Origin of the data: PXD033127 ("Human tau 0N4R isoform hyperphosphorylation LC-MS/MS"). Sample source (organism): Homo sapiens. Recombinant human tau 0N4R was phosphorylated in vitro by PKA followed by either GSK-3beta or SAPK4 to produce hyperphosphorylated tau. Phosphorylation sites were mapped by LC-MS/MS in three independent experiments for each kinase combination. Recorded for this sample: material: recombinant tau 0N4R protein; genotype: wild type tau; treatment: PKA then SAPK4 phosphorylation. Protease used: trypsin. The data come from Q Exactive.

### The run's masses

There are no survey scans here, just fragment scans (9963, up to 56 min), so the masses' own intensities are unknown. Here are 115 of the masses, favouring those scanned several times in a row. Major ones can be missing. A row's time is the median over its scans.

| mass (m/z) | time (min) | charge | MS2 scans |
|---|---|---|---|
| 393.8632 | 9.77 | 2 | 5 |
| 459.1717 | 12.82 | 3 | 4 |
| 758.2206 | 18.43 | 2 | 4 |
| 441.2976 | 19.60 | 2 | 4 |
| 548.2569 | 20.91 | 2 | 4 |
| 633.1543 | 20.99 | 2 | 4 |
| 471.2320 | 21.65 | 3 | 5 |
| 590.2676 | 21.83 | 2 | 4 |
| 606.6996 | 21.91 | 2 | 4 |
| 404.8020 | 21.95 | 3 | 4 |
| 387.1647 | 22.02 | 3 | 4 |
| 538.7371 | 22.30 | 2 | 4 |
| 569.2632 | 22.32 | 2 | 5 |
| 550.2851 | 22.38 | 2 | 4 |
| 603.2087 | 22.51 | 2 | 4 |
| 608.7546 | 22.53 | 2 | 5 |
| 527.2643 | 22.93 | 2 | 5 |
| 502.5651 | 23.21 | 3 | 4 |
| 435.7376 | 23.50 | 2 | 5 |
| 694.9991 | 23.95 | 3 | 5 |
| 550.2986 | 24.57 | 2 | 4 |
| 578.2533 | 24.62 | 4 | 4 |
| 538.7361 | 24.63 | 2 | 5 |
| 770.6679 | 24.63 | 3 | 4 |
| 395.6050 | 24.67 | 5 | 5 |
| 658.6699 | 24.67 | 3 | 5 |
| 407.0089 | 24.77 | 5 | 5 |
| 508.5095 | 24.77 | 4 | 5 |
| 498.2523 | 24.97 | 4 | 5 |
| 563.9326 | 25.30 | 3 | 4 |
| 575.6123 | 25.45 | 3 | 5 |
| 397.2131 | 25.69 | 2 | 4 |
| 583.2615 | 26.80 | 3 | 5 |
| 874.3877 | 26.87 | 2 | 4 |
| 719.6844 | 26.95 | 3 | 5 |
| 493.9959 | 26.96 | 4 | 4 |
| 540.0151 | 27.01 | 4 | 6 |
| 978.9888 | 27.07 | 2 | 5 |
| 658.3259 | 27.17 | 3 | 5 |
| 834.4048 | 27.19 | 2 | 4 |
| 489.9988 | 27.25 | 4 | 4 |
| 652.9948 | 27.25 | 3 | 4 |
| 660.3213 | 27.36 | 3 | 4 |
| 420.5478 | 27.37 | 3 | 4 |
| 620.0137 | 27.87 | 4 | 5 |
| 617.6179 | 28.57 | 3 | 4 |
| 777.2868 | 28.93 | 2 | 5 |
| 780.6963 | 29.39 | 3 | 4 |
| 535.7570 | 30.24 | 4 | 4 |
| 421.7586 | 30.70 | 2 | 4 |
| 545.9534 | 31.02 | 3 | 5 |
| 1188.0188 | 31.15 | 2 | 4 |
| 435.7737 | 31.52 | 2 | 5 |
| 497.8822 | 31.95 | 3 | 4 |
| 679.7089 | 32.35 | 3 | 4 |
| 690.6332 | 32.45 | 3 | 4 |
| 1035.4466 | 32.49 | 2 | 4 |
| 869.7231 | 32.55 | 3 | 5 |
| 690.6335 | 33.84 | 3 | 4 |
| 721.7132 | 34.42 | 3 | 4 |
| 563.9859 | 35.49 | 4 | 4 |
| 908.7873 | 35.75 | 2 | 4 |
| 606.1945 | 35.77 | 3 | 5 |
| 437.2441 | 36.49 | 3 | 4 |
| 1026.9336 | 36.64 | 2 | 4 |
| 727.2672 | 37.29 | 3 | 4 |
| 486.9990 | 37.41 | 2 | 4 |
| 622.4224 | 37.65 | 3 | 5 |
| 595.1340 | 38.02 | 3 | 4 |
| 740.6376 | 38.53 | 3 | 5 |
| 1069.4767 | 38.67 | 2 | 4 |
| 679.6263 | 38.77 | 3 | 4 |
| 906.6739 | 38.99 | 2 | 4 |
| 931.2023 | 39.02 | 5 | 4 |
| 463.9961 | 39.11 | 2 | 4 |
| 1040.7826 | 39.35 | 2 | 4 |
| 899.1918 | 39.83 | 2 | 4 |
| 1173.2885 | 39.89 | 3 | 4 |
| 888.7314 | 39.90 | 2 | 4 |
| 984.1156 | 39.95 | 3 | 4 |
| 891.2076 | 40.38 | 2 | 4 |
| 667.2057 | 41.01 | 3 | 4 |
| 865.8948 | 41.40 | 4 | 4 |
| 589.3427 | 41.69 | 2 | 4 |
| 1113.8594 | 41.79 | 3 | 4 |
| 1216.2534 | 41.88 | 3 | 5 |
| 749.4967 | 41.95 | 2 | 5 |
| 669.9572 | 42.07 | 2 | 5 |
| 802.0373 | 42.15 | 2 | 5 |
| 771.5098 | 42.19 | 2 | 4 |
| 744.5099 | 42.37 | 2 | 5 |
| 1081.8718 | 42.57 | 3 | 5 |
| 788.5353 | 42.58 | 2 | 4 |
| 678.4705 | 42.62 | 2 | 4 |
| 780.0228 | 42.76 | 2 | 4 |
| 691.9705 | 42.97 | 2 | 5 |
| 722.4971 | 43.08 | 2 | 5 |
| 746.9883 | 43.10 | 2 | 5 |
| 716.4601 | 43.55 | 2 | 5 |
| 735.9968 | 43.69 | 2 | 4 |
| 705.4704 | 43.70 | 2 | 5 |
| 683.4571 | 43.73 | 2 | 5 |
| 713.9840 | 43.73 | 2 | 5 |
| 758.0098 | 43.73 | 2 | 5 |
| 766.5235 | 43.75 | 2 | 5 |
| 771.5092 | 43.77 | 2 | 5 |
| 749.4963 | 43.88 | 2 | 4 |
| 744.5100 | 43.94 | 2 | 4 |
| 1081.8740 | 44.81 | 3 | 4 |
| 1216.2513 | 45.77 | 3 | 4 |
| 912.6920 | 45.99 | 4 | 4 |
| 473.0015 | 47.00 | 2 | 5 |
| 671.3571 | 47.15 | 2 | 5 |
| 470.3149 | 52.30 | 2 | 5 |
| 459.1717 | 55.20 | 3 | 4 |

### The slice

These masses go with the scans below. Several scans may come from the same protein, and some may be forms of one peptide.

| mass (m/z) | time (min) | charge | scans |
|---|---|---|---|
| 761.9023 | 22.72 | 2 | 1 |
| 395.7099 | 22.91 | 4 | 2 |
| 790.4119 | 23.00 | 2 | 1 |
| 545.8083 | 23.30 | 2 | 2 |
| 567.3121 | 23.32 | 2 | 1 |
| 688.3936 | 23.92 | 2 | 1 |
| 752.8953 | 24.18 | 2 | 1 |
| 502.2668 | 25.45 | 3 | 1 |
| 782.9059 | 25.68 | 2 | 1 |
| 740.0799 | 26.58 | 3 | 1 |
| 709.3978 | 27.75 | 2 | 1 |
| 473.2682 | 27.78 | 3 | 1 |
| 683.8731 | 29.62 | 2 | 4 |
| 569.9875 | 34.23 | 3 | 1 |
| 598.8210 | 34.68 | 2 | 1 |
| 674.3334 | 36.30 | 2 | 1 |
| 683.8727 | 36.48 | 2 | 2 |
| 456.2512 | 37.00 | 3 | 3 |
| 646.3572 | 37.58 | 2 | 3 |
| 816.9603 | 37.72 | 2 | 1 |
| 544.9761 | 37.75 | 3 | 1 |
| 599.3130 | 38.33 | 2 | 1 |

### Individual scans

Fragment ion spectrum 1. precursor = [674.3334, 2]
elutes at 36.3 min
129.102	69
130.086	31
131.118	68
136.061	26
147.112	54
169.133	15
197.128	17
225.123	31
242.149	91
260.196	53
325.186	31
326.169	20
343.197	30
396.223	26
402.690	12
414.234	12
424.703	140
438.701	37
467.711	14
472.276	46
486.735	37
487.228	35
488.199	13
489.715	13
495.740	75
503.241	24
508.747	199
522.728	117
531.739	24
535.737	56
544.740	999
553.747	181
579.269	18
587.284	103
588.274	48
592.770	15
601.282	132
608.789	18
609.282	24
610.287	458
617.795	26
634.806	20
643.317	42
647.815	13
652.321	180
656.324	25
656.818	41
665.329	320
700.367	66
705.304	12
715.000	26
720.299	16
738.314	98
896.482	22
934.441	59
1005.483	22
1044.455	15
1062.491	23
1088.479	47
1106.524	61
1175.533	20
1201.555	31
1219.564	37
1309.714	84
Peak annotations:
y1-H2O 129.10
y1-NH3 130.09
y1 147.11
b2-NH3 225.12
b2 242.15
y2 260.20
b3-H2O 325.19
b3-NH3 326.17
b3 343.20
b4-H2O 396.22
b4 414.23
y9 2+ 503.24
y11-H2O 2+ 608.79
y11-NH3 2+ 609.28
y11 2+ 617.80
precursor-H2O 2+ 665.33
y6-H2O 720.30
y6 738.31
y8 934.44
y9 1005.48
b10 1088.48
y10 1106.52
b11 1201.56
Interpretation: LQTAPVPMPDLK with a calcium ion in place of two protons (+37.947 Da); the site is not settled - 0.90
Source protein: Microtubule-associated protein tau (MAPT, P10636)

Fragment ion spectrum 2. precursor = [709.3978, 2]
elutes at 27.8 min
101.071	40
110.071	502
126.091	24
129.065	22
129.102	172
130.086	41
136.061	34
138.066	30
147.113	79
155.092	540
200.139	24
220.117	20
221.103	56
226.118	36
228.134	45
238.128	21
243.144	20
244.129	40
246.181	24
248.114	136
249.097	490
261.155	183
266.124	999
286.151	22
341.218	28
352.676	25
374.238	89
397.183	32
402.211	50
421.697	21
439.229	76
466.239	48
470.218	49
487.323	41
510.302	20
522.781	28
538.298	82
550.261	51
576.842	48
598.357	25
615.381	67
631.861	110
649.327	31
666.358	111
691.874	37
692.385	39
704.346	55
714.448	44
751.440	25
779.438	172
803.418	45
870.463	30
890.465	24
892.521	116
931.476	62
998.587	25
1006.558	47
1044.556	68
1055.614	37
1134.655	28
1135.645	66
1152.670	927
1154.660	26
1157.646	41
Peak annotations:
imm Q 101.07
imm H 110.07
imm K(ac)-NH3 126.09
y1-H2O 129.10
y1-NH3 130.09
y1 147.11
int(GK[Acetyl]-CO) 200.14
int(QP) 226.12
int(GK[Acetyl]) 228.13
a2 238.13
y2-H2O 243.14
y2-NH3 244.13
b2-H2O 248.11
b2-NH3 249.10
y2 261.16
b2 266.12
int(VQI) 341.22
b7 2+ 352.68
y3 374.24
b8 2+ 402.21
int(PGGGK[Acetyl]) 439.23
b9 2+ 466.24
y4 487.32
b10 2+ 522.78
int(PGGGK[Acetyl]V) 538.30
y11 2+ 576.84
y5-NH3 598.36
y5 615.38
b7 704.35
y6 714.45
b8 803.42
b9 931.48
b10 1044.56
y10 1055.61
y11-NH3 1135.65
y11 1152.67
b11 1157.65
Interpretation: HQPGGGK[Acetyl]VQIINK - 0.85
Source protein: Microtubule-associated protein tau (MAPT, P10636)

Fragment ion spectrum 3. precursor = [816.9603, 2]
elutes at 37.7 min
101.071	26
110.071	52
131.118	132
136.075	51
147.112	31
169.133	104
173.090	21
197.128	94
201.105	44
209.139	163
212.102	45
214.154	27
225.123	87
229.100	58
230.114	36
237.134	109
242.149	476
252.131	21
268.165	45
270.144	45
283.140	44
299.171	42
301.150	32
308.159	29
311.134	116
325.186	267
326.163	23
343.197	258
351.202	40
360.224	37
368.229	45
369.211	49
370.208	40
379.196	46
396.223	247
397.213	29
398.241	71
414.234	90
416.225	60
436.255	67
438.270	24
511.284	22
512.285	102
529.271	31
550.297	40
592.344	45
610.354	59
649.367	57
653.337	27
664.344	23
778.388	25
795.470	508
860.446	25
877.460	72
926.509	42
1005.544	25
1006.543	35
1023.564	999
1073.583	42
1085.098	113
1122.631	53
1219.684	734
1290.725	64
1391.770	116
Relative to scan 1, this peptide measures about 285.25 Da heavier. The peaks in common include that scan's b2, b3, b4 and y1. Shifted by that mass: that scan's y6 to 1023.56 (y9 here), y8 to 1219.68 (y11 here), y9 to 1290.73 (y12 here), y10 to 1391.77 (y13 here).
Peak annotations:
imm Q 101.07
y1 147.11
int(PV-CO) 169.13
int(TA) 173.09
int(PV) 197.13
int(PM-CO) 201.11
int(QT-H2O) 212.10
a2 214.15
b2-NH3 225.12
int(PM) 229.10
int(QT) 230.11
b2 242.15
int(APV) 268.17
int(TAP) 270.14
int(QTA-H2O) 283.14
int(QTA) 301.15
int(PD[Dehydrated]L) 308.16
b3-H2O 325.19
b3 343.20
y3 360.22
int(TAPV) 369.21
b4-H2O 396.22
y7 2+ 398.24
b4 414.23
int(PD[Dehydrated]LK) 436.26
b5 511.28
y9 2+ 512.29
int(PD[Dehydrated]LKN) 550.30
b6-H2O 592.34
b6 610.35
int(PD[Dehydrated]LKNV) 649.37
int(PMPD[Dehydrated]LK) 664.34
y7 795.47
y8 926.51
y9-H2O 1005.54
y9-NH3 1006.54
y9 1023.56
y10 1122.63
y11 1219.68
y12 1290.73
y13 1391.77
Interpretation: LQTAPVPMPD[Dehydrated]LKNVK - 0.80
Source protein: Microtubule-associated protein tau (MAPT, P10636), if the peptide is right

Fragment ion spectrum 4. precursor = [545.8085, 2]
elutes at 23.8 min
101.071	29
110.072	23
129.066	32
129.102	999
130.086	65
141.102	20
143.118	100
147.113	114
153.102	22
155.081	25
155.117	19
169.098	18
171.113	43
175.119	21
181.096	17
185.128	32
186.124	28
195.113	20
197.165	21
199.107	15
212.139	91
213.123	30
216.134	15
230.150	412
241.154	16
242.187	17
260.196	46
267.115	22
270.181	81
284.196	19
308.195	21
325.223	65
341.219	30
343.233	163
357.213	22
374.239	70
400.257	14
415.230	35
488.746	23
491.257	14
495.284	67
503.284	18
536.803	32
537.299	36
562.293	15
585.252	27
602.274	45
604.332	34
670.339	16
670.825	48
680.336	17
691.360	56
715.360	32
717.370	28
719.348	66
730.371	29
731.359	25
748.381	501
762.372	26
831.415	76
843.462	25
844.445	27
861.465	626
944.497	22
Peak annotations:
y1-H2O 129.10
y1-NH3 130.09
int(IG-CO) 143.12
y1 147.11
int(IG) 171.11
b2-H2O 212.14
b2-NH3 213.12
b2 230.15
y2-H2O 242.19
y2 260.20
b3-H2O 325.22
b3 343.23
y3-NH3 357.21
y3 374.24
b4 400.26
y4 503.28
precursor-H2O 2+ 536.80
precursor-NH3 2+ 537.30
y5 604.33
y6 691.36
b7 717.37
y7-H2O 730.37
y7-NH3 731.36
y7 748.38
b8 831.42
y8-H2O 843.46
y8-NH3 844.45
y8 861.47
b9 944.50
Interpretation: SK[Methyl]IGSTENLK - 0.75
Source protein: Microtubule-associated protein tau (MAPT, P10636), if the peptide is right

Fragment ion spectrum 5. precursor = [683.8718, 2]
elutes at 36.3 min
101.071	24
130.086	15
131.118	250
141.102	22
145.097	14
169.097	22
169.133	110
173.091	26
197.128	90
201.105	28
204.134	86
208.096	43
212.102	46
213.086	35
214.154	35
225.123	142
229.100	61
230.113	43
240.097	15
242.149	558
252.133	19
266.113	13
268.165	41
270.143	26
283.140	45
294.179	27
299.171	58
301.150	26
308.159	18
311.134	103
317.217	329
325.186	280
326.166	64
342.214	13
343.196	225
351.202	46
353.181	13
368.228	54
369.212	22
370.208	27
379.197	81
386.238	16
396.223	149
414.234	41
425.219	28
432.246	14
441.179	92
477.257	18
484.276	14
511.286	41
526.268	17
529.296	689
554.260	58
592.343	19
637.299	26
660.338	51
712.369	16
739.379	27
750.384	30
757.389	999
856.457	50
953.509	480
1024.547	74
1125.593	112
Peak annotations: none
Interpretation: none found

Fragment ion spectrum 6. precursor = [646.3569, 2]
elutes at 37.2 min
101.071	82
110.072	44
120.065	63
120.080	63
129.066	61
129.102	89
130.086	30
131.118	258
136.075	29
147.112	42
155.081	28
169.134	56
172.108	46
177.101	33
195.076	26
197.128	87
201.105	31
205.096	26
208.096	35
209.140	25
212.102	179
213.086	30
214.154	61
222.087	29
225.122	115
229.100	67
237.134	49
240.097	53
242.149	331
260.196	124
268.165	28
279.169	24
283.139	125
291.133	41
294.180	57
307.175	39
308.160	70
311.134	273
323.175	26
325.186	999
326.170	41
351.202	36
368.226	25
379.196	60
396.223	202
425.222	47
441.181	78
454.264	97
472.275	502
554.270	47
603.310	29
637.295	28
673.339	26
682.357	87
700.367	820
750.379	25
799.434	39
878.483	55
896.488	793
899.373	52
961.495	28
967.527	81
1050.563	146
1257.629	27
Relative to scan 1, this peptide measures about 55.95 Da lighter. Shared peaks include that scan's b2, y1 and y2. Moved by the same mass: scan 1's y10 to 1050.56.
Peak annotations:
imm Q 101.07
y1-H2O 129.10
y1-NH3 130.09
y1 147.11
int(T[Dehydrated]A) 155.08
int(PV-CO) 169.13
int(PV) 197.13
int(PM-CO) 201.11
int(QT[Dehydrated]) 212.10
int(PD) 213.09
a2 214.15
b2-NH3 225.12
int(PM) 229.10
b2 242.15
y2 260.20
int(APV) 268.17
int(QT[Dehydrated]A) 283.14
int(PVP) 294.18
b3-H2O 307.18
b3-NH3 308.16
b3 325.19
int(PDL) 326.17
int(T[Dehydrated]APV) 351.20
a4 368.23
b4-NH3 379.20
b4 396.22
int(PVPM) 425.22
int(PMPD) 441.18
y4-H2O 454.26
y4 472.28
y5 603.31
int(PVPMPD) 637.30
y6-H2O 682.36
y6 700.37
y7 799.43
y8-H2O 878.48
y8 896.49
y9 967.53
y10 1050.56
Interpretation: LQT[Dehydrated]APVPMPDLK - 0.90
Source protein: Microtubule-associated protein tau (MAPT, P10636)

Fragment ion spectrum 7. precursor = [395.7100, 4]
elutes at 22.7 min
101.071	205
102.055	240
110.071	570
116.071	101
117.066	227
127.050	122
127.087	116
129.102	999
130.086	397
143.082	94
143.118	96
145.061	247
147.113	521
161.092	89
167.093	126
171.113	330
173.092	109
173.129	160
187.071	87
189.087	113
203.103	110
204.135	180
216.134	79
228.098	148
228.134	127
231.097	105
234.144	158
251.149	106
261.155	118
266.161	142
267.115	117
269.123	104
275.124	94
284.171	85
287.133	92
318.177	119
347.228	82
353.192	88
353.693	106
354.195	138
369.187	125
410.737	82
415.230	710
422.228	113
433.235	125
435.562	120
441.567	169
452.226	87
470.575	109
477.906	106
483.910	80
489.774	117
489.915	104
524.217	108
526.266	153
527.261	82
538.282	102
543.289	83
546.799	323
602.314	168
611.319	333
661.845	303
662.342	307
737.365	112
Peak annotations:
imm Q 101.07
imm E 102.06
imm H 110.07
int(GS-CO) 117.07
int(GS-H2O) 127.05
y1-H2O 129.10
y1-NH3 130.09
a2 143.12
int(GS) 145.06
y1 147.11
int(ST-CO) 161.09
b2 171.11
int(ST) 189.09
int(TE-CO) 203.10
y2 204.14
int(NL) 228.13
int(TE) 231.10
y3 261.16
int(PGGG) 269.12
y4 318.18
y7 2+ 369.19
y5 415.23
b8 2+ 422.23
y8 2+ 433.24
y12 3+ 441.57
y13 3+ 470.58
y9 2+ 489.77
y6-NH3 526.27
y10-NH3 2+ 538.28
y6 543.29
y10 2+ 546.80
y11-H2O 2+ 602.31
y11 2+ 611.32
y12 2+ 661.85
y12 2+ isotope 662.34
y7 737.37
Interpretation: IGSTENLKH[Carbamidomethyl]QPGGGK - 0.90
Source protein: Microtubule-associated protein tau (MAPT, P10636)

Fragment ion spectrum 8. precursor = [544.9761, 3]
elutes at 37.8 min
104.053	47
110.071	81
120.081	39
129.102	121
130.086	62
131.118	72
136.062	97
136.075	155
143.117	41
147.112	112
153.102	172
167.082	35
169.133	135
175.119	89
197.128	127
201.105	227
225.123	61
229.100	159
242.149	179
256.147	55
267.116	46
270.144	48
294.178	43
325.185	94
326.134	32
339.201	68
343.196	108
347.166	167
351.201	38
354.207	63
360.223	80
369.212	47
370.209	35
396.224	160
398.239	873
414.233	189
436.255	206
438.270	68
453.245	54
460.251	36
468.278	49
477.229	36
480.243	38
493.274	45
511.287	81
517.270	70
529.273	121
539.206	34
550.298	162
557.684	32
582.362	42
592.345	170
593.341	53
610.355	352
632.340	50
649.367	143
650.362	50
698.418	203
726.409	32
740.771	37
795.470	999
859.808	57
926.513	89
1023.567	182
Peak annotations: none
Interpretation: no peptide assigned

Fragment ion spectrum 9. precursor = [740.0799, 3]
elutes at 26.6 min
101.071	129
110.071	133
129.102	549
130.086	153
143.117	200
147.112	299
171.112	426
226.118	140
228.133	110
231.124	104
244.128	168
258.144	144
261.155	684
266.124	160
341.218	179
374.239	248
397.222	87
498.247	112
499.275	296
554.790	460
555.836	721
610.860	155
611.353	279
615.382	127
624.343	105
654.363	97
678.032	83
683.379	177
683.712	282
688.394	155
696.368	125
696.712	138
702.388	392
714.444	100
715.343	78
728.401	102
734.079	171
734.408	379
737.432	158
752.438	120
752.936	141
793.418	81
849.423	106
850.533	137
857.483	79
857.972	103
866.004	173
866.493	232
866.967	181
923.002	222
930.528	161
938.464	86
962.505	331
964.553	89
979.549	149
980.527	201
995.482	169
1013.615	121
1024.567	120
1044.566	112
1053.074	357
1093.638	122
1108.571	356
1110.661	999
Against scan 7, the neutral mass is about 638.41 Da heavier. The peaks in common include that scan's b2 and y1. Moved by the same mass, divided by the ion's charge: that scan's y7 2+ to 688.39 (y13 2+ here), y8 2+ to 752.44 (y14 2+ here), y10 2+ to 866.00 (y16 2+ here), y11 2+ to 930.53 (y17 2+ here), y13 3+ to 683.38 (y19 3+ here).
Peak annotations:
imm Q 101.07
imm H 110.07
y1-H2O 129.10
y1-NH3 130.09
a2 143.12
y1 147.11
b2 171.11
int(QP) 226.12
int(NL) 228.13
y2-NH3 244.13
b3 258.14
y2 261.16
int(HQ) 266.12
int(VQI) 341.22
y3 374.24
int(PGGGK) 397.22
b10 2+ 554.79
y11 2+ 555.84
y12-NH3 2+ 611.35
y5 615.38
y19 3+ 683.38
y19 3+ isotope 683.71
y13 2+ 688.39
y20 3+ 702.39
y6 714.44
precursor-H2O 3+ 734.08
precursor-NH3 3+ 734.41
y14 2+ 752.44
y14 2+ isotope 752.94
b16-H2O 2+ 793.42
y16-NH3 2+ 857.48
y16 2+ 866.00
b18 2+ 923.00
y17 2+ 930.53
b9-H2O 962.51
b19 2+ 979.55
b9 980.53
y10 1013.62
y19 2+ 1024.57
y20-NH3 2+ 1044.57
y20 2+ 1053.07
y11-NH3 1093.64
b10 1108.57
y11 1110.66
Interpretation: IGSTENLKHQPGGGKVQIINK - 0.99
Source protein: Microtubule-associated protein tau (MAPT, P10636)

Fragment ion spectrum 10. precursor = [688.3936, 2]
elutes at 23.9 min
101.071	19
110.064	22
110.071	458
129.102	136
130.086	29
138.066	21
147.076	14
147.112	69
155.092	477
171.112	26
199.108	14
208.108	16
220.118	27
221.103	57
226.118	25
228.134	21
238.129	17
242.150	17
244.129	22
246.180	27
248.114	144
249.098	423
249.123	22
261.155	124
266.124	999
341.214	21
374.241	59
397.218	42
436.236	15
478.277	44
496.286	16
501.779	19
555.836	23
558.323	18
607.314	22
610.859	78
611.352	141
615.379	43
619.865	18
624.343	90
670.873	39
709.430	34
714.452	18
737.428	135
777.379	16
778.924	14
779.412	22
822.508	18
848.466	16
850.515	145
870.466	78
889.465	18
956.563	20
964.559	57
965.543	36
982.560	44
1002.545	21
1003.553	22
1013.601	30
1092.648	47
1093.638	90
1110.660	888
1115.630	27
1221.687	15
Compared with scan 2, this peptide measures about 42.01 Da lighter. Shared peaks include scan 2's b2, y1, y2, y3, y5 and y6. Moved by the same mass, divided by the ion's charge: scan 2's b9 to 889.47, b10 to 1002.55, b10 2+ to 501.78, b11 to 1115.63, y10 to 1013.60.
Peak annotations:
imm Q 101.07
imm H 110.07
y1-H2O 129.10
y1-NH3 130.09
y1 147.11
int(QP) 226.12
int(VQ) 228.13
a2 238.13
int(QI) 242.15
y2-NH3 244.13
b2-H2O 248.11
b2-NH3 249.10
y2 261.16
b2 266.12
y3 374.24
int(PGGGK) 397.22
b9-H2O 2+ 436.24
int(PGGGKV) 496.29
b10 2+ 501.78
y11 2+ 555.84
b11 2+ 558.32
y12-NH3 2+ 611.35
y5 615.38
y12 2+ 619.87
y6 714.45
b9 889.47
b10 1002.55
b10 isotope 1003.55
y10 1013.60
y11-NH3 1093.64
y11 1110.66
b11 1115.63
y12-NH3 1221.69
Interpretation: HQPGGGKVQIINK - 0.99
Source protein: Microtubule-associated protein tau (MAPT, P10636)

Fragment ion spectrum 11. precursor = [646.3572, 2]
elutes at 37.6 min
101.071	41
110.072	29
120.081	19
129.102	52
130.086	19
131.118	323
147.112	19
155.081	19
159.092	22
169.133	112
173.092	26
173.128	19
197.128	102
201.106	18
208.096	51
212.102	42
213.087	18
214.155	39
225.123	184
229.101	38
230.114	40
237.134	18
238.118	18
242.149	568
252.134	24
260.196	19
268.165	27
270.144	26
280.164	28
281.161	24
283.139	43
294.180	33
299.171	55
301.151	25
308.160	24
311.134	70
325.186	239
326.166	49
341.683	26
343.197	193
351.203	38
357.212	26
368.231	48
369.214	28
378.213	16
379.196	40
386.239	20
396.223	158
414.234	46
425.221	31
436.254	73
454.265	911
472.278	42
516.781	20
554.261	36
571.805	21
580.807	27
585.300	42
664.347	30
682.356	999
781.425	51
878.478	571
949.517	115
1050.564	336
Same precursor as scan 6 and at about the same time. A modification may sit on another residue here, which would move the fragments between the two sites. Shared peaks include scan 6's b2, y1, y2 and y10.
Peak annotations:
imm Q 101.07
y1-H2O 129.10
y1-NH3 130.09
y1 147.11
int(TA-H2O) 155.08
int(PV-CO) 169.13
int(TA) 173.09
int(PV) 197.13
int(PM-CO) 201.11
int(QT-H2O) 212.10
a2 214.16
b2-NH3 225.12
int(PM) 229.10
int(QT) 230.11
b2 242.15
int(TAP-H2O) 252.13
y2 260.20
int(APV) 268.17
int(TAP) 270.14
int(QTA-H2O) 283.14
int(PVP) 294.18
int(QTA) 301.15
int(PD[Dehydrated]L) 308.16
b3-H2O 325.19
b3-NH3 326.17
y6 2+ 341.68
b3 343.20
y3 357.21
int(TAPV) 369.21
a4 386.24
b4-H2O 396.22
b4 414.23
int(PVPM) 425.22
y4-H2O 436.25
y4 454.27
y10-H2O 2+ 516.78
y11-H2O 2+ 580.81
y5 585.30
y6-H2O 664.35
y6 682.36
y7 781.43
y8 878.48
y9 949.52
y10 1050.56
Interpretation: LQTAPVPMPD[Dehydrated]LK - 0.90
Source protein: Microtubule-associated protein tau (MAPT, P10636)

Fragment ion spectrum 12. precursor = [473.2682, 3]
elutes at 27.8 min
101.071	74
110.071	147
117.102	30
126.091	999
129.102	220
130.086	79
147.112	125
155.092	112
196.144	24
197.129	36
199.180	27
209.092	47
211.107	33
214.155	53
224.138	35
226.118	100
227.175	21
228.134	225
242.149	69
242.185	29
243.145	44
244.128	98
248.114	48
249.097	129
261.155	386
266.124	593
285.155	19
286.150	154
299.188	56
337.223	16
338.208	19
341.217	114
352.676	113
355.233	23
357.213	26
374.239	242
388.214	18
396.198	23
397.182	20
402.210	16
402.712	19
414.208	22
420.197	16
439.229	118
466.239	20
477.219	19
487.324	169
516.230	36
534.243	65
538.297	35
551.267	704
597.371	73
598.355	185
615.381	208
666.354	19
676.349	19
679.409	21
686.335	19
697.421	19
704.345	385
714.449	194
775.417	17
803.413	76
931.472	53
The same neutral mass as scan 2, at another charge and at about the same time. Recurring here: scan 2's b9, b9 2+, y1, y2, y3, y4, y5 and y6.
Peak annotations:
imm Q 101.07
imm H 110.07
imm K(ac)-NH3 126.09
y1-H2O 129.10
y1-NH3 130.09
y1 147.11
int(II-CO) 199.18
int(QI-CO) 214.16
int(QP) 226.12
int(II) 227.18
int(GK[Acetyl]) 228.13
int(QI) 242.15
y2-H2O 243.15
y2-NH3 244.13
b2-H2O 248.11
b2-NH3 249.10
y2 261.16
b2 266.12
int(GGK[Acetyl]) 285.16
int(VQI) 341.22
b7 2+ 352.68
int(QII) 355.23
y3-NH3 357.21
y3 374.24
b8 2+ 402.21
b4 420.20
int(PGGGK[Acetyl]) 439.23
b9 2+ 466.24
b5 477.22
y4 487.32
b6-H2O 516.23
b6 534.24
int(PGGGK[Acetyl]V) 538.30
y5-NH3 598.36
y5 615.38
a7 676.35
b7-H2O 686.34
y6-NH3 697.42
b7 704.35
y6 714.45
a8 775.42
b8 803.41
b9 931.47
Interpretation: HQPGGGK[Acetyl]VQIINK - 0.90
Source protein: Microtubule-associated protein tau (MAPT, P10636)

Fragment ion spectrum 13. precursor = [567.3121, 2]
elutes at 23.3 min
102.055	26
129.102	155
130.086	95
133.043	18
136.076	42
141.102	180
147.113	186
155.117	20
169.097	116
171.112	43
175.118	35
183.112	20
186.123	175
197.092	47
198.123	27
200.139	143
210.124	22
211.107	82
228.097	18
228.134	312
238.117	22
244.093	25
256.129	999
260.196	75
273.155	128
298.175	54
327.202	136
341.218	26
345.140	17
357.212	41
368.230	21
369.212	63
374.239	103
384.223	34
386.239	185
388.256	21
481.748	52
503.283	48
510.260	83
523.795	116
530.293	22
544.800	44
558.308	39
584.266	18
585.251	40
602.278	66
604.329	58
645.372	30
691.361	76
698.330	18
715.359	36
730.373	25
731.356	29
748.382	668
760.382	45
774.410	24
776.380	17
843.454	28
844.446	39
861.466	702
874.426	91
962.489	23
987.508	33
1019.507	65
Peak annotations:
imm E 102.06
y1-H2O 129.10
y1-NH3 130.09
y1 147.11
int(IG) 171.11
int(NL-CO) 200.14
int(NL) 228.13
int(EN) 244.09
b2-NH3 256.13
y2 260.20
b2 273.16
int(TEN) 345.14
y3-NH3 357.21
b3-H2O 368.23
b3-NH3 369.21
y3 374.24
b3 386.24
y4 503.28
y9 2+ 523.80
b5 530.29
precursor-H2O 2+ 558.31
y5 604.33
y6 691.36
y7-H2O 730.37
y7-NH3 731.36
y7 748.38
b7 760.38
y8-H2O 843.45
y8-NH3 844.45
y8 861.47
b8 874.43
b9 987.51
Interpretation: SK[Carbamidomethyl]IGSTENLK - 0.70
Source protein: Microtubule-associated protein tau (MAPT, P10636), if the peptide is right

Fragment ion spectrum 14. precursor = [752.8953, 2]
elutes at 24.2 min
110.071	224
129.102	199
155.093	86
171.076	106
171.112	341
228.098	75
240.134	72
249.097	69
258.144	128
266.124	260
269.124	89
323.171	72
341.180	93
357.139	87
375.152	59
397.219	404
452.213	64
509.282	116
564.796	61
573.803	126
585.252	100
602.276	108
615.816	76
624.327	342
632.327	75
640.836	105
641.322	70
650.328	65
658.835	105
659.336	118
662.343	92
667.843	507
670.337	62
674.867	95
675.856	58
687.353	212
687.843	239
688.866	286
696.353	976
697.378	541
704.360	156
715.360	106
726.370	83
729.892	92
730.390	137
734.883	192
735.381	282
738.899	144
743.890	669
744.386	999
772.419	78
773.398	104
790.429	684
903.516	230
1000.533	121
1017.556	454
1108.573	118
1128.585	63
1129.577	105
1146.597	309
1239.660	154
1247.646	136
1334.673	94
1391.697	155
Peak annotations: none
Interpretation: none found

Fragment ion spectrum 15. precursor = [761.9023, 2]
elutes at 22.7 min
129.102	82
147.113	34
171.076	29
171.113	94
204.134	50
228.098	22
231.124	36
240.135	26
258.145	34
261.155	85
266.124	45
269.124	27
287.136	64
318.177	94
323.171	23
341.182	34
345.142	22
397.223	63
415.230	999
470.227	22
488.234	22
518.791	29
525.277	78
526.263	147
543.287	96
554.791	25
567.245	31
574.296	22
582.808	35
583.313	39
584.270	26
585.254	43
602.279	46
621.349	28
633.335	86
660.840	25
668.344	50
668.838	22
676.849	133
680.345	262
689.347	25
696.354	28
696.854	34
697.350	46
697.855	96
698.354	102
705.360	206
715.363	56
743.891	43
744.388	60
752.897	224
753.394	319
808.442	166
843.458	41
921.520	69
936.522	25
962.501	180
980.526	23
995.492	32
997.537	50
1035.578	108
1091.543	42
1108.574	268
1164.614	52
Against scan 7, the neutral mass is about 57.02 Da lighter. Recurring here: scan 7's b2, y1, y2, y3, y4, y5 and y6. Moved by the same mass, divided by the ion's charge: that scan's y7 to 680.35, y11 2+ to 582.81, y12 2+ to 633.34.
Peak annotations:
y1-H2O 129.10
y1 147.11
b2 171.11
y2 204.13
b3-H2O 240.14
b3 258.15
y3 261.16
int(HQ) 266.12
int(PGGG) 269.12
y4 318.18
b4-H2O 341.18
int(TEN) 345.14
y5 415.23
b5-H2O 470.23
b5 488.23
y6-NH3 526.26
y6 543.29
b10 2+ 554.79
y11-NH3 2+ 574.30
y11 2+ 582.81
y11 2+ isotope 583.31
b6-H2O 584.27
b6-NH3 585.25
b6 602.28
y12 2+ 633.34
y13 2+ 676.85
y7 680.35
y14-H2O 2+ 696.35
y14-NH3 2+ 696.85
b7-H2O 697.35
y14 2+ 705.36
b7 715.36
precursor-H2O 2+ 752.90
precursor-NH3 2+ 753.39
y8 808.44
b8 843.46
y9 921.52
b9-H2O 962.50
b9 980.53
y10 1035.58
b10-NH3 1091.54
b10 1108.57
y11 1164.61
Interpretation: IGSTENLKHQPGGGK - 0.99
Source protein: Microtubule-associated protein tau (MAPT, P10636)

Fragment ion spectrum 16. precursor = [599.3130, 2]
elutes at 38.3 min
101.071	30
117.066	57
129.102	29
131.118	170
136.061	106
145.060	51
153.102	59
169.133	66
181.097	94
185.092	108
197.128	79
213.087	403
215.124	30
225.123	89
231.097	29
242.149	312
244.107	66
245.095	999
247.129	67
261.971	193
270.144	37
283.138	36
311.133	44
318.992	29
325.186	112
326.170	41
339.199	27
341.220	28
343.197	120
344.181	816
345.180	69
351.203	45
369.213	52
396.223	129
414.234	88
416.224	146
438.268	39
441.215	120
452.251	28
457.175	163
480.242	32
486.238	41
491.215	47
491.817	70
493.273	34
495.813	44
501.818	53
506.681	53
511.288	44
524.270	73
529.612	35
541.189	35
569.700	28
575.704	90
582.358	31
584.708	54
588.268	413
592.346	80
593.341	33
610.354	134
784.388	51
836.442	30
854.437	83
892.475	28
Against scan 11, this peptide measures about 94.09 Da lighter. Shared peaks include scan 11's b2, b3 and b4. Shifted by that mass: scan 11's y5 to 491.22 (y4 here), y6 to 588.27 (y5 here), y8 to 784.39 (y7 here).
Peak annotations:
imm Q 101.07
b2-NH3 225.12
b2 242.15
y2 247.13
int(TAP) 270.14
b3-H2O 325.19
b3-NH3 326.17
b3 343.20
y3 344.18
int(TAPV) 369.21
b4-H2O 396.22
b4 414.23
int(PVPM[Oxidation]) 441.22
int(PM[Oxidation]PD) 457.18
y4 491.22
b5-H2O 493.27
b5 511.29
y5-CH4SO 524.27
a6 582.36
y5 588.27
b6-H2O 592.35
b6 610.35
y7 784.39
b8 854.44
y9-CH4SO 892.48
Interpretation: LQTAPVPM[Oxidation]PDL - 0.98
Source protein: Microtubule-associated protein tau (MAPT, P10636)

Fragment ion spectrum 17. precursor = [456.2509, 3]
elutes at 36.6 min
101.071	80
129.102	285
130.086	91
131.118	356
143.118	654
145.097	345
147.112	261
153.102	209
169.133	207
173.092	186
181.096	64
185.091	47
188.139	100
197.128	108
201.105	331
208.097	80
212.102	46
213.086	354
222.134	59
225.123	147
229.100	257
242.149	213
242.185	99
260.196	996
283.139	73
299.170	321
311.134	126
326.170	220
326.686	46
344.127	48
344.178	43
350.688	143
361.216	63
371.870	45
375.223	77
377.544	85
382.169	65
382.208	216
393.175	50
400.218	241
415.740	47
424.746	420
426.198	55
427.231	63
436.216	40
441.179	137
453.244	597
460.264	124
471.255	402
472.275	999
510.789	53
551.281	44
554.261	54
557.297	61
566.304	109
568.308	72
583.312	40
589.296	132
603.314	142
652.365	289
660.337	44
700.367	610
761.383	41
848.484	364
Relative to scan 6, this peptide measures about 75.03 Da heavier. The peaks in common include scan 6's y1, y2, y4, y5 and y6. Shifted by that mass: scan 6's b3 to 400.22, b4 to 471.26.
Peak annotations:
imm Q 101.07
y1-H2O 129.10
y1-NH3 130.09
a1 143.12
int(TA-CO) 145.10
y1 147.11
int(PV-CO) 169.13
int(TA) 173.09
int(PD-CO) 185.09
int(PV) 197.13
int(PM-CO) 201.11
int(PD) 213.09
int(PM) 229.10
y2-H2O 242.19
y2 260.20
b2 299.17
int(PDL) 326.17
int(MPD) 344.13
y6 2+ 350.69
y3 375.22
b3-H2O 382.21
b3 400.22
int(PMPD) 441.18
b4-H2O 453.24
b4 471.26
y4 472.28
b5-NH3 551.28
int(PMPDL) 554.26
b5 568.31
y5 603.31
y6 700.37
Interpretation: [Carbamidomethyl]-LQTAPVPMPDLK - 0.70
Source protein: Microtubule-associated protein tau (MAPT, P10636), if the peptide is right

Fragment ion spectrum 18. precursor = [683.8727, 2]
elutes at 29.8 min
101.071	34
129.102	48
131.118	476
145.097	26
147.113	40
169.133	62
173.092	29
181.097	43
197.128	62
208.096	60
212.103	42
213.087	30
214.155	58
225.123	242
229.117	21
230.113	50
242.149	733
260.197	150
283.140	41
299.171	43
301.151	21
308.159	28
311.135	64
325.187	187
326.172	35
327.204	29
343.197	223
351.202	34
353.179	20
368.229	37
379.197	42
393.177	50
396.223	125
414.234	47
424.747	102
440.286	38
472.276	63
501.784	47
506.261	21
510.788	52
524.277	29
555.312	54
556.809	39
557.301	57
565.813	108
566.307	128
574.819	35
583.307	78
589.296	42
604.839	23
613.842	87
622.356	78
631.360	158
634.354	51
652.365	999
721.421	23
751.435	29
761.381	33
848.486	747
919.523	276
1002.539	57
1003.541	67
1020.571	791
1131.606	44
Against scan 1, the neutral mass is about 19.08 Da heavier. The peaks in common include that scan's b2, b3, b4, y1 and y2.
Peak annotations:
imm Q 101.07
y1-H2O 129.10
y1 147.11
a2 214.16
b2-NH3 225.12
b2 242.15
y2 260.20
int(QTA-H2O) 283.14
int(QTA) 301.15
b3-H2O 325.19
b3-NH3 326.17
b3 343.20
y6 2+ 379.20
b4-H2O 396.22
b4 414.23
y4 472.28
Interpretation: LQTAPVPM[Carbamidomethyl]PDLK - 0.75
Source protein: Microtubule-associated protein tau (MAPT, P10636), if the peptide is right

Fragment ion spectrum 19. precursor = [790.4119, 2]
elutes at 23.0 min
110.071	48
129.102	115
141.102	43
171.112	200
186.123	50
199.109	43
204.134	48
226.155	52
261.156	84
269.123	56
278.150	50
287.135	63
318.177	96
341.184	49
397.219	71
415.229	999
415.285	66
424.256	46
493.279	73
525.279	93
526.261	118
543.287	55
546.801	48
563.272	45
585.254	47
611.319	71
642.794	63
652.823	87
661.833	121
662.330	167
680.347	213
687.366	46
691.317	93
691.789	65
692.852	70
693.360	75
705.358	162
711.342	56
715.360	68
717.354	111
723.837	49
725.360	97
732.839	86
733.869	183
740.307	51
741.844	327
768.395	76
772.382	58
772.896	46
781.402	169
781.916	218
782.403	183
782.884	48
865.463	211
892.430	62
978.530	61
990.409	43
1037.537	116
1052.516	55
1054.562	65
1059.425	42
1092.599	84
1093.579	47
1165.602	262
Same neutral mass as scan 7, at another charge and at about the same time. A modification may sit on another residue here, which would move the fragments between the two sites. Shared peaks include scan 7's b2, y2, y3, y4, y5, y6, y10 2+ and y11 2+.
Peak annotations:
imm H 110.07
y1-H2O 129.10
b2 171.11
y2-H2O 186.12
y2 204.13
y3 261.16
int(PGGG) 269.12
y4 318.18
b4-H2O 341.18
y5 415.23
y6-NH3 526.26
y6 543.29
y10 2+ 546.80
b6-NH3 585.25
y11 2+ 611.32
y7 680.35
a7 687.37
y13 2+ 705.36
b7 715.36
b14 2+ 717.35
y14-NH3 2+ 725.36
y14 2+ 733.87
precursor-H2O 2+ 781.40
y8 865.46
b9 1037.54
y10 1092.60
b10 1165.60
Interpretation: IGSTENLK[Carbamidomethyl]HQPGGGK - 0.75
Source protein: Microtubule-associated protein tau (MAPT, P10636), if the peptide is right

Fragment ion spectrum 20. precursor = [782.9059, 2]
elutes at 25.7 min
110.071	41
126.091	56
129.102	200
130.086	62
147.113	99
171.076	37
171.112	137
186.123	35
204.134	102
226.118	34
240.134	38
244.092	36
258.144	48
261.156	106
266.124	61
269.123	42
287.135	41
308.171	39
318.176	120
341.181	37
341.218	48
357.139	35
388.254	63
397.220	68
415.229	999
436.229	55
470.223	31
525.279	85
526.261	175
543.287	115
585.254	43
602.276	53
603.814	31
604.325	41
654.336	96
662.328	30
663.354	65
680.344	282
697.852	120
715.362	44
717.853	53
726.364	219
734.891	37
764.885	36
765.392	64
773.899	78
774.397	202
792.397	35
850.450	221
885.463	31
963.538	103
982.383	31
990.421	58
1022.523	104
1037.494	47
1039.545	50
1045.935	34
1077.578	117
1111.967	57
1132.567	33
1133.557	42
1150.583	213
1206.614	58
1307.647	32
Against scan 7, the neutral mass is about 15.01 Da lighter. Shared peaks include scan 7's b2, y1, y2, y3, y4, y5 and y6. Moved by the same mass, divided by the ion's charge: that scan's y11 2+ to 603.81, y12 2+ to 654.34.
Peak annotations:
imm H 110.07
imm K(ac)-NH3 126.09
y1-H2O 129.10
y1-NH3 130.09
y1 147.11
b2 171.11
y2-H2O 186.12
y2 204.13
int(QP) 226.12
b3-H2O 240.13
int(EN) 244.09
b3 258.14
y3 261.16
int(HQ) 266.12
int(PGGG) 269.12
int(K[Acetyl]H) 308.17
y4 318.18
b4-H2O 341.18
y5 415.23
int(K[Acetyl]HQ) 436.23
b5-H2O 470.22
y6-NH3 526.26
y6 543.29
b6-NH3 585.25
b6 602.28
y11 2+ 603.81
y12 2+ 654.34
y7 680.34
y13 2+ 697.85
b7 715.36
y14-NH3 2+ 717.85
y14 2+ 726.36
precursor-H2O 2+ 773.90
precursor-NH3 2+ 774.40
y8 850.45
b8 885.46
y9 963.54
b9 1022.52
y10 1077.58
b10-H2O 1132.57
b10-NH3 1133.56
b10 1150.58
y11 1206.61
Interpretation: IGSTENLK[Acetyl]HQPGGGK - 0.90
Source protein: Microtubule-associated protein tau (MAPT, P10636)

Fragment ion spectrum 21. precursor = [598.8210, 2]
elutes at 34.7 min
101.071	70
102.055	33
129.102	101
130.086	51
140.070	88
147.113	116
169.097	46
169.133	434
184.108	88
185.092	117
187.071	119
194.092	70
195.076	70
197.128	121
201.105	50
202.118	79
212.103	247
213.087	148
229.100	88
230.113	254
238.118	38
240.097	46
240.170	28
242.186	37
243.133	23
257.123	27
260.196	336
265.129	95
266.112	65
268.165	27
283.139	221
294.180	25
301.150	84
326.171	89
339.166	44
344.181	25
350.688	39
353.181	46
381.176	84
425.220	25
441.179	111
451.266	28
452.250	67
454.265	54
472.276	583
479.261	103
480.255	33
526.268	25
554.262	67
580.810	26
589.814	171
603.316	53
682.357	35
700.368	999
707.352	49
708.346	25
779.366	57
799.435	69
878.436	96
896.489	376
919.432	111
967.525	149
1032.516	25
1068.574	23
Relative to scan 6, this peptide measures about 95.07 Da lighter. The peaks in common include that scan's y1, y2, y4, y5, y6, y7, y8 and y9. Shifted by that mass: that scan's b3 to 230.11 (b2 here), b4 to 301.15 (b3 here).
Peak annotations:
a1 101.07
y1-H2O 129.10
y1-NH3 130.09
y1 147.11
int(AP) 169.10
int(PV-CO) 169.13
int(PV) 197.13
int(PM-CO) 201.11
a2 202.12
b2-H2O 212.10
b2-NH3 213.09
int(PM) 229.10
b2 230.11
y2-H2O 242.19
y2 260.20
int(APV) 268.17
b3-H2O 283.14
int(PVP) 294.18
b3 301.15
int(PDL) 326.17
y6 2+ 350.69
b4-NH3 381.18
int(PVPM) 425.22
int(PMPD) 441.18
y4-H2O 454.27
y4 472.28
b5-H2O 479.26
int(PMPDL) 554.26
precursor-H2O 2+ 589.81
y5 603.32
y6-H2O 682.36
y6 700.37
b7-H2O 707.35
y7 799.44
y8 896.49
b9-H2O 919.43
y9 967.53
b10-H2O 1032.52
y10 1068.57
Interpretation: QTAPVPMPDLK - 0.99
Source protein: Microtubule-associated protein tau (MAPT, P10636)

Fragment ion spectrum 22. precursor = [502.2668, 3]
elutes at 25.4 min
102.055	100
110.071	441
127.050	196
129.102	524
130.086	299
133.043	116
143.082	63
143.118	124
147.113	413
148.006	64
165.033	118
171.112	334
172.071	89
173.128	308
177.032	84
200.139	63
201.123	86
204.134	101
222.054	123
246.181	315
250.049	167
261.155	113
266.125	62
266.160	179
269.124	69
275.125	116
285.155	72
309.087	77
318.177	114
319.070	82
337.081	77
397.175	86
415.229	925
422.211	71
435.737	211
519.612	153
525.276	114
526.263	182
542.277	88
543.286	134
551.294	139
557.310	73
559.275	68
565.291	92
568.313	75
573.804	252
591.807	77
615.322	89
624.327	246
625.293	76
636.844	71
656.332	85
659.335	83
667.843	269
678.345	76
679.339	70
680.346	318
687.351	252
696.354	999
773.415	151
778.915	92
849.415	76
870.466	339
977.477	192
Against scan 15, the neutral mass is about 18.01 Da lighter. Recurring here: scan 15's b2, y1, y2, y3, y4, y5, y6 and y7. Shifted by that mass, divided by the ion's charge: scan 15's y11 2+ to 573.80, y12 2+ to 624.33, y13 2+ to 667.84, y14 2+ to 696.35.
Peak annotations:
imm H 110.07
y1-H2O 129.10
y1-NH3 130.09
a2 143.12
y1 147.11
b2 171.11
int(GGG) 172.07
y2 204.13
y3 261.16
int(HQ) 266.13
int(KH) 266.16
int(PGGG) 269.12
y4 318.18
y5 415.23
y6-NH3 526.26
y6 543.29
y11-NH3 2+ 565.29
y11 2+ 573.80
y12-H2O 2+ 615.32
y12 2+ 624.33
y13-NH3 2+ 659.34
y13 2+ 667.84
b7-H2O 679.34
y7 680.35
y14-H2O 2+ 687.35
y14 2+ 696.35
Interpretation: IGSTE[Dehydrated]NLKHQPGGGK - 0.80
Source protein: Microtubule-associated protein tau (MAPT, P10636), if the peptide is right

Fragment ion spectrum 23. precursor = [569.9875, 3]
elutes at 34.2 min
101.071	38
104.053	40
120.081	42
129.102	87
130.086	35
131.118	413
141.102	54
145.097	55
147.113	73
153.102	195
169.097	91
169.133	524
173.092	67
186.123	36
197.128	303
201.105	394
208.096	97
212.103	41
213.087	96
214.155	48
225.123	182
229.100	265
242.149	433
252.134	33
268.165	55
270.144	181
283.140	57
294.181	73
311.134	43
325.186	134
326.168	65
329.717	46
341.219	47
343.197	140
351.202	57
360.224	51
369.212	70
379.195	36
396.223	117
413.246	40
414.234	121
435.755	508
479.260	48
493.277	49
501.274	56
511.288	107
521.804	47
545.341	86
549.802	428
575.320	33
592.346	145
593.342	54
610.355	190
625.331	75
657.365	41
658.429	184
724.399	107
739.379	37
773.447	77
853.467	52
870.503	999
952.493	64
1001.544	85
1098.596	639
Relative to scan 1, the neutral mass is about 360.29 Da heavier. The peaks in common include scan 1's b2, b3, b4 and y1. Shifted by that mass: that scan's y6 to 1098.60 (y9 here).
Peak annotations:
imm Q 101.07
imm M 104.05
y1-H2O 129.10
y1-NH3 130.09
int(AP-CO) 141.10
int(TA-CO) 145.10
y1 147.11
int(AP) 169.10
int(PV-CO) 169.13
int(TA) 173.09
int(PV) 197.13
int(PM-CO) 201.11
int(PD) 213.09
a2 214.16
b2-NH3 225.12
int(PM) 229.10
b2 242.15
int(TAP-H2O) 252.13
int(APV) 268.17
int(TAP) 270.14
int(PVP) 294.18
b3-H2O 325.19
b3-NH3 326.17
y5 2+ 329.72
b3 343.20
y3 360.22
int(TAPV) 369.21
b4-H2O 396.22
b4 414.23
y7 2+ 435.76
b5-H2O 493.28
y8 2+ 501.27
b5 511.29
y4 545.34
y9 2+ 549.80
b6-H2O 592.35
b6 610.36
int(PDLK[Carbamidomethyl]N) 625.33
y5 658.43
int(PDLK[Carbamidomethyl]NV) 724.40
int(PMPDLK[Carbamidomethyl]) 739.38
y6 773.45
y7 870.50
y8 1001.54
y9 1098.60
Interpretation: LQTAPVPMPDLK[Carbamidomethyl]NVK - 0.90
Source protein: Microtubule-associated protein tau (MAPT, P10636)

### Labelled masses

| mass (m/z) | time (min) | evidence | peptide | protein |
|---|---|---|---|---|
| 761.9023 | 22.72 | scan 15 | IGSTENLKHQPGGGK | MAPT |
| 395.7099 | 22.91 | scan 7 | IGSTENLKH[Carbamidomethyl]QPGGGK | MAPT |
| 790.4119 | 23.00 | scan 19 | IGSTENLK[Carbamidomethyl]HQPGGGK (uncertain) | MAPT, if the peptide is right |
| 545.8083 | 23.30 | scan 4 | SK[Methyl]IGSTENLK (uncertain) | MAPT, if the peptide is right |
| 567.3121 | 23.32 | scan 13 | SK[Carbamidomethyl]IGSTENLK (uncertain) | MAPT, if the peptide is right |
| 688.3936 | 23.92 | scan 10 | HQPGGGKVQIINK | MAPT |
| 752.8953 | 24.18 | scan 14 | not assigned | - |
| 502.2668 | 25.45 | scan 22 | IGSTE[Dehydrated]NLKHQPGGGK (uncertain) | MAPT, if the peptide is right |
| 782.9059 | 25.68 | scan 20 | IGSTENLK[Acetyl]HQPGGGK | MAPT |
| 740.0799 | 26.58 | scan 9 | IGSTENLKHQPGGGKVQIINK | MAPT |
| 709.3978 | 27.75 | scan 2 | HQPGGGK[Acetyl]VQIINK | MAPT |
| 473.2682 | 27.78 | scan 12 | HQPGGGK[Acetyl]VQIINK | MAPT |
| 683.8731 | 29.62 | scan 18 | LQTAPVPM[Carbamidomethyl]PDLK (uncertain) | MAPT, if the peptide is right |
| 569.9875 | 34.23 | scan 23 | LQTAPVPMPDLK[Carbamidomethyl]NVK | MAPT |
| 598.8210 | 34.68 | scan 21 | QTAPVPMPDLK | MAPT |
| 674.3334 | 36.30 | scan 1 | LQTAPVPMPDLK plus a calcium ion in place of two protons (+37.947 Da), site not determined | MAPT |
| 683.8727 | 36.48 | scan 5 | not assigned | - |
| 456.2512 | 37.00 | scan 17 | [Carbamidomethyl]-LQTAPVPMPDLK (uncertain) | MAPT, if the peptide is right |
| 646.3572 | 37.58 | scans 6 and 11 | LQT[Dehydrated]APVPMPDLK | MAPT |
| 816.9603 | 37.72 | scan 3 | LQTAPVPMPD[Dehydrated]LKNVK (uncertain) | MAPT, if the peptide is right |
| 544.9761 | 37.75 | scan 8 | not assigned | - |
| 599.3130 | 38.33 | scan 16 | LQTAPVPM[Oxidation]PDL | MAPT |

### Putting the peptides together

- Scans 1, 2, 6, 7, 9, 10, 11, 12, 15, 16, 20, 21 and 23: 7 peptides of Microtubule-associated protein tau (MAPT, P10636). These scans cover residues 560-574 and 577-597 of its 758 residues. Scans 3, 4, 13, 17, 18, 19 and 22 may belong here too.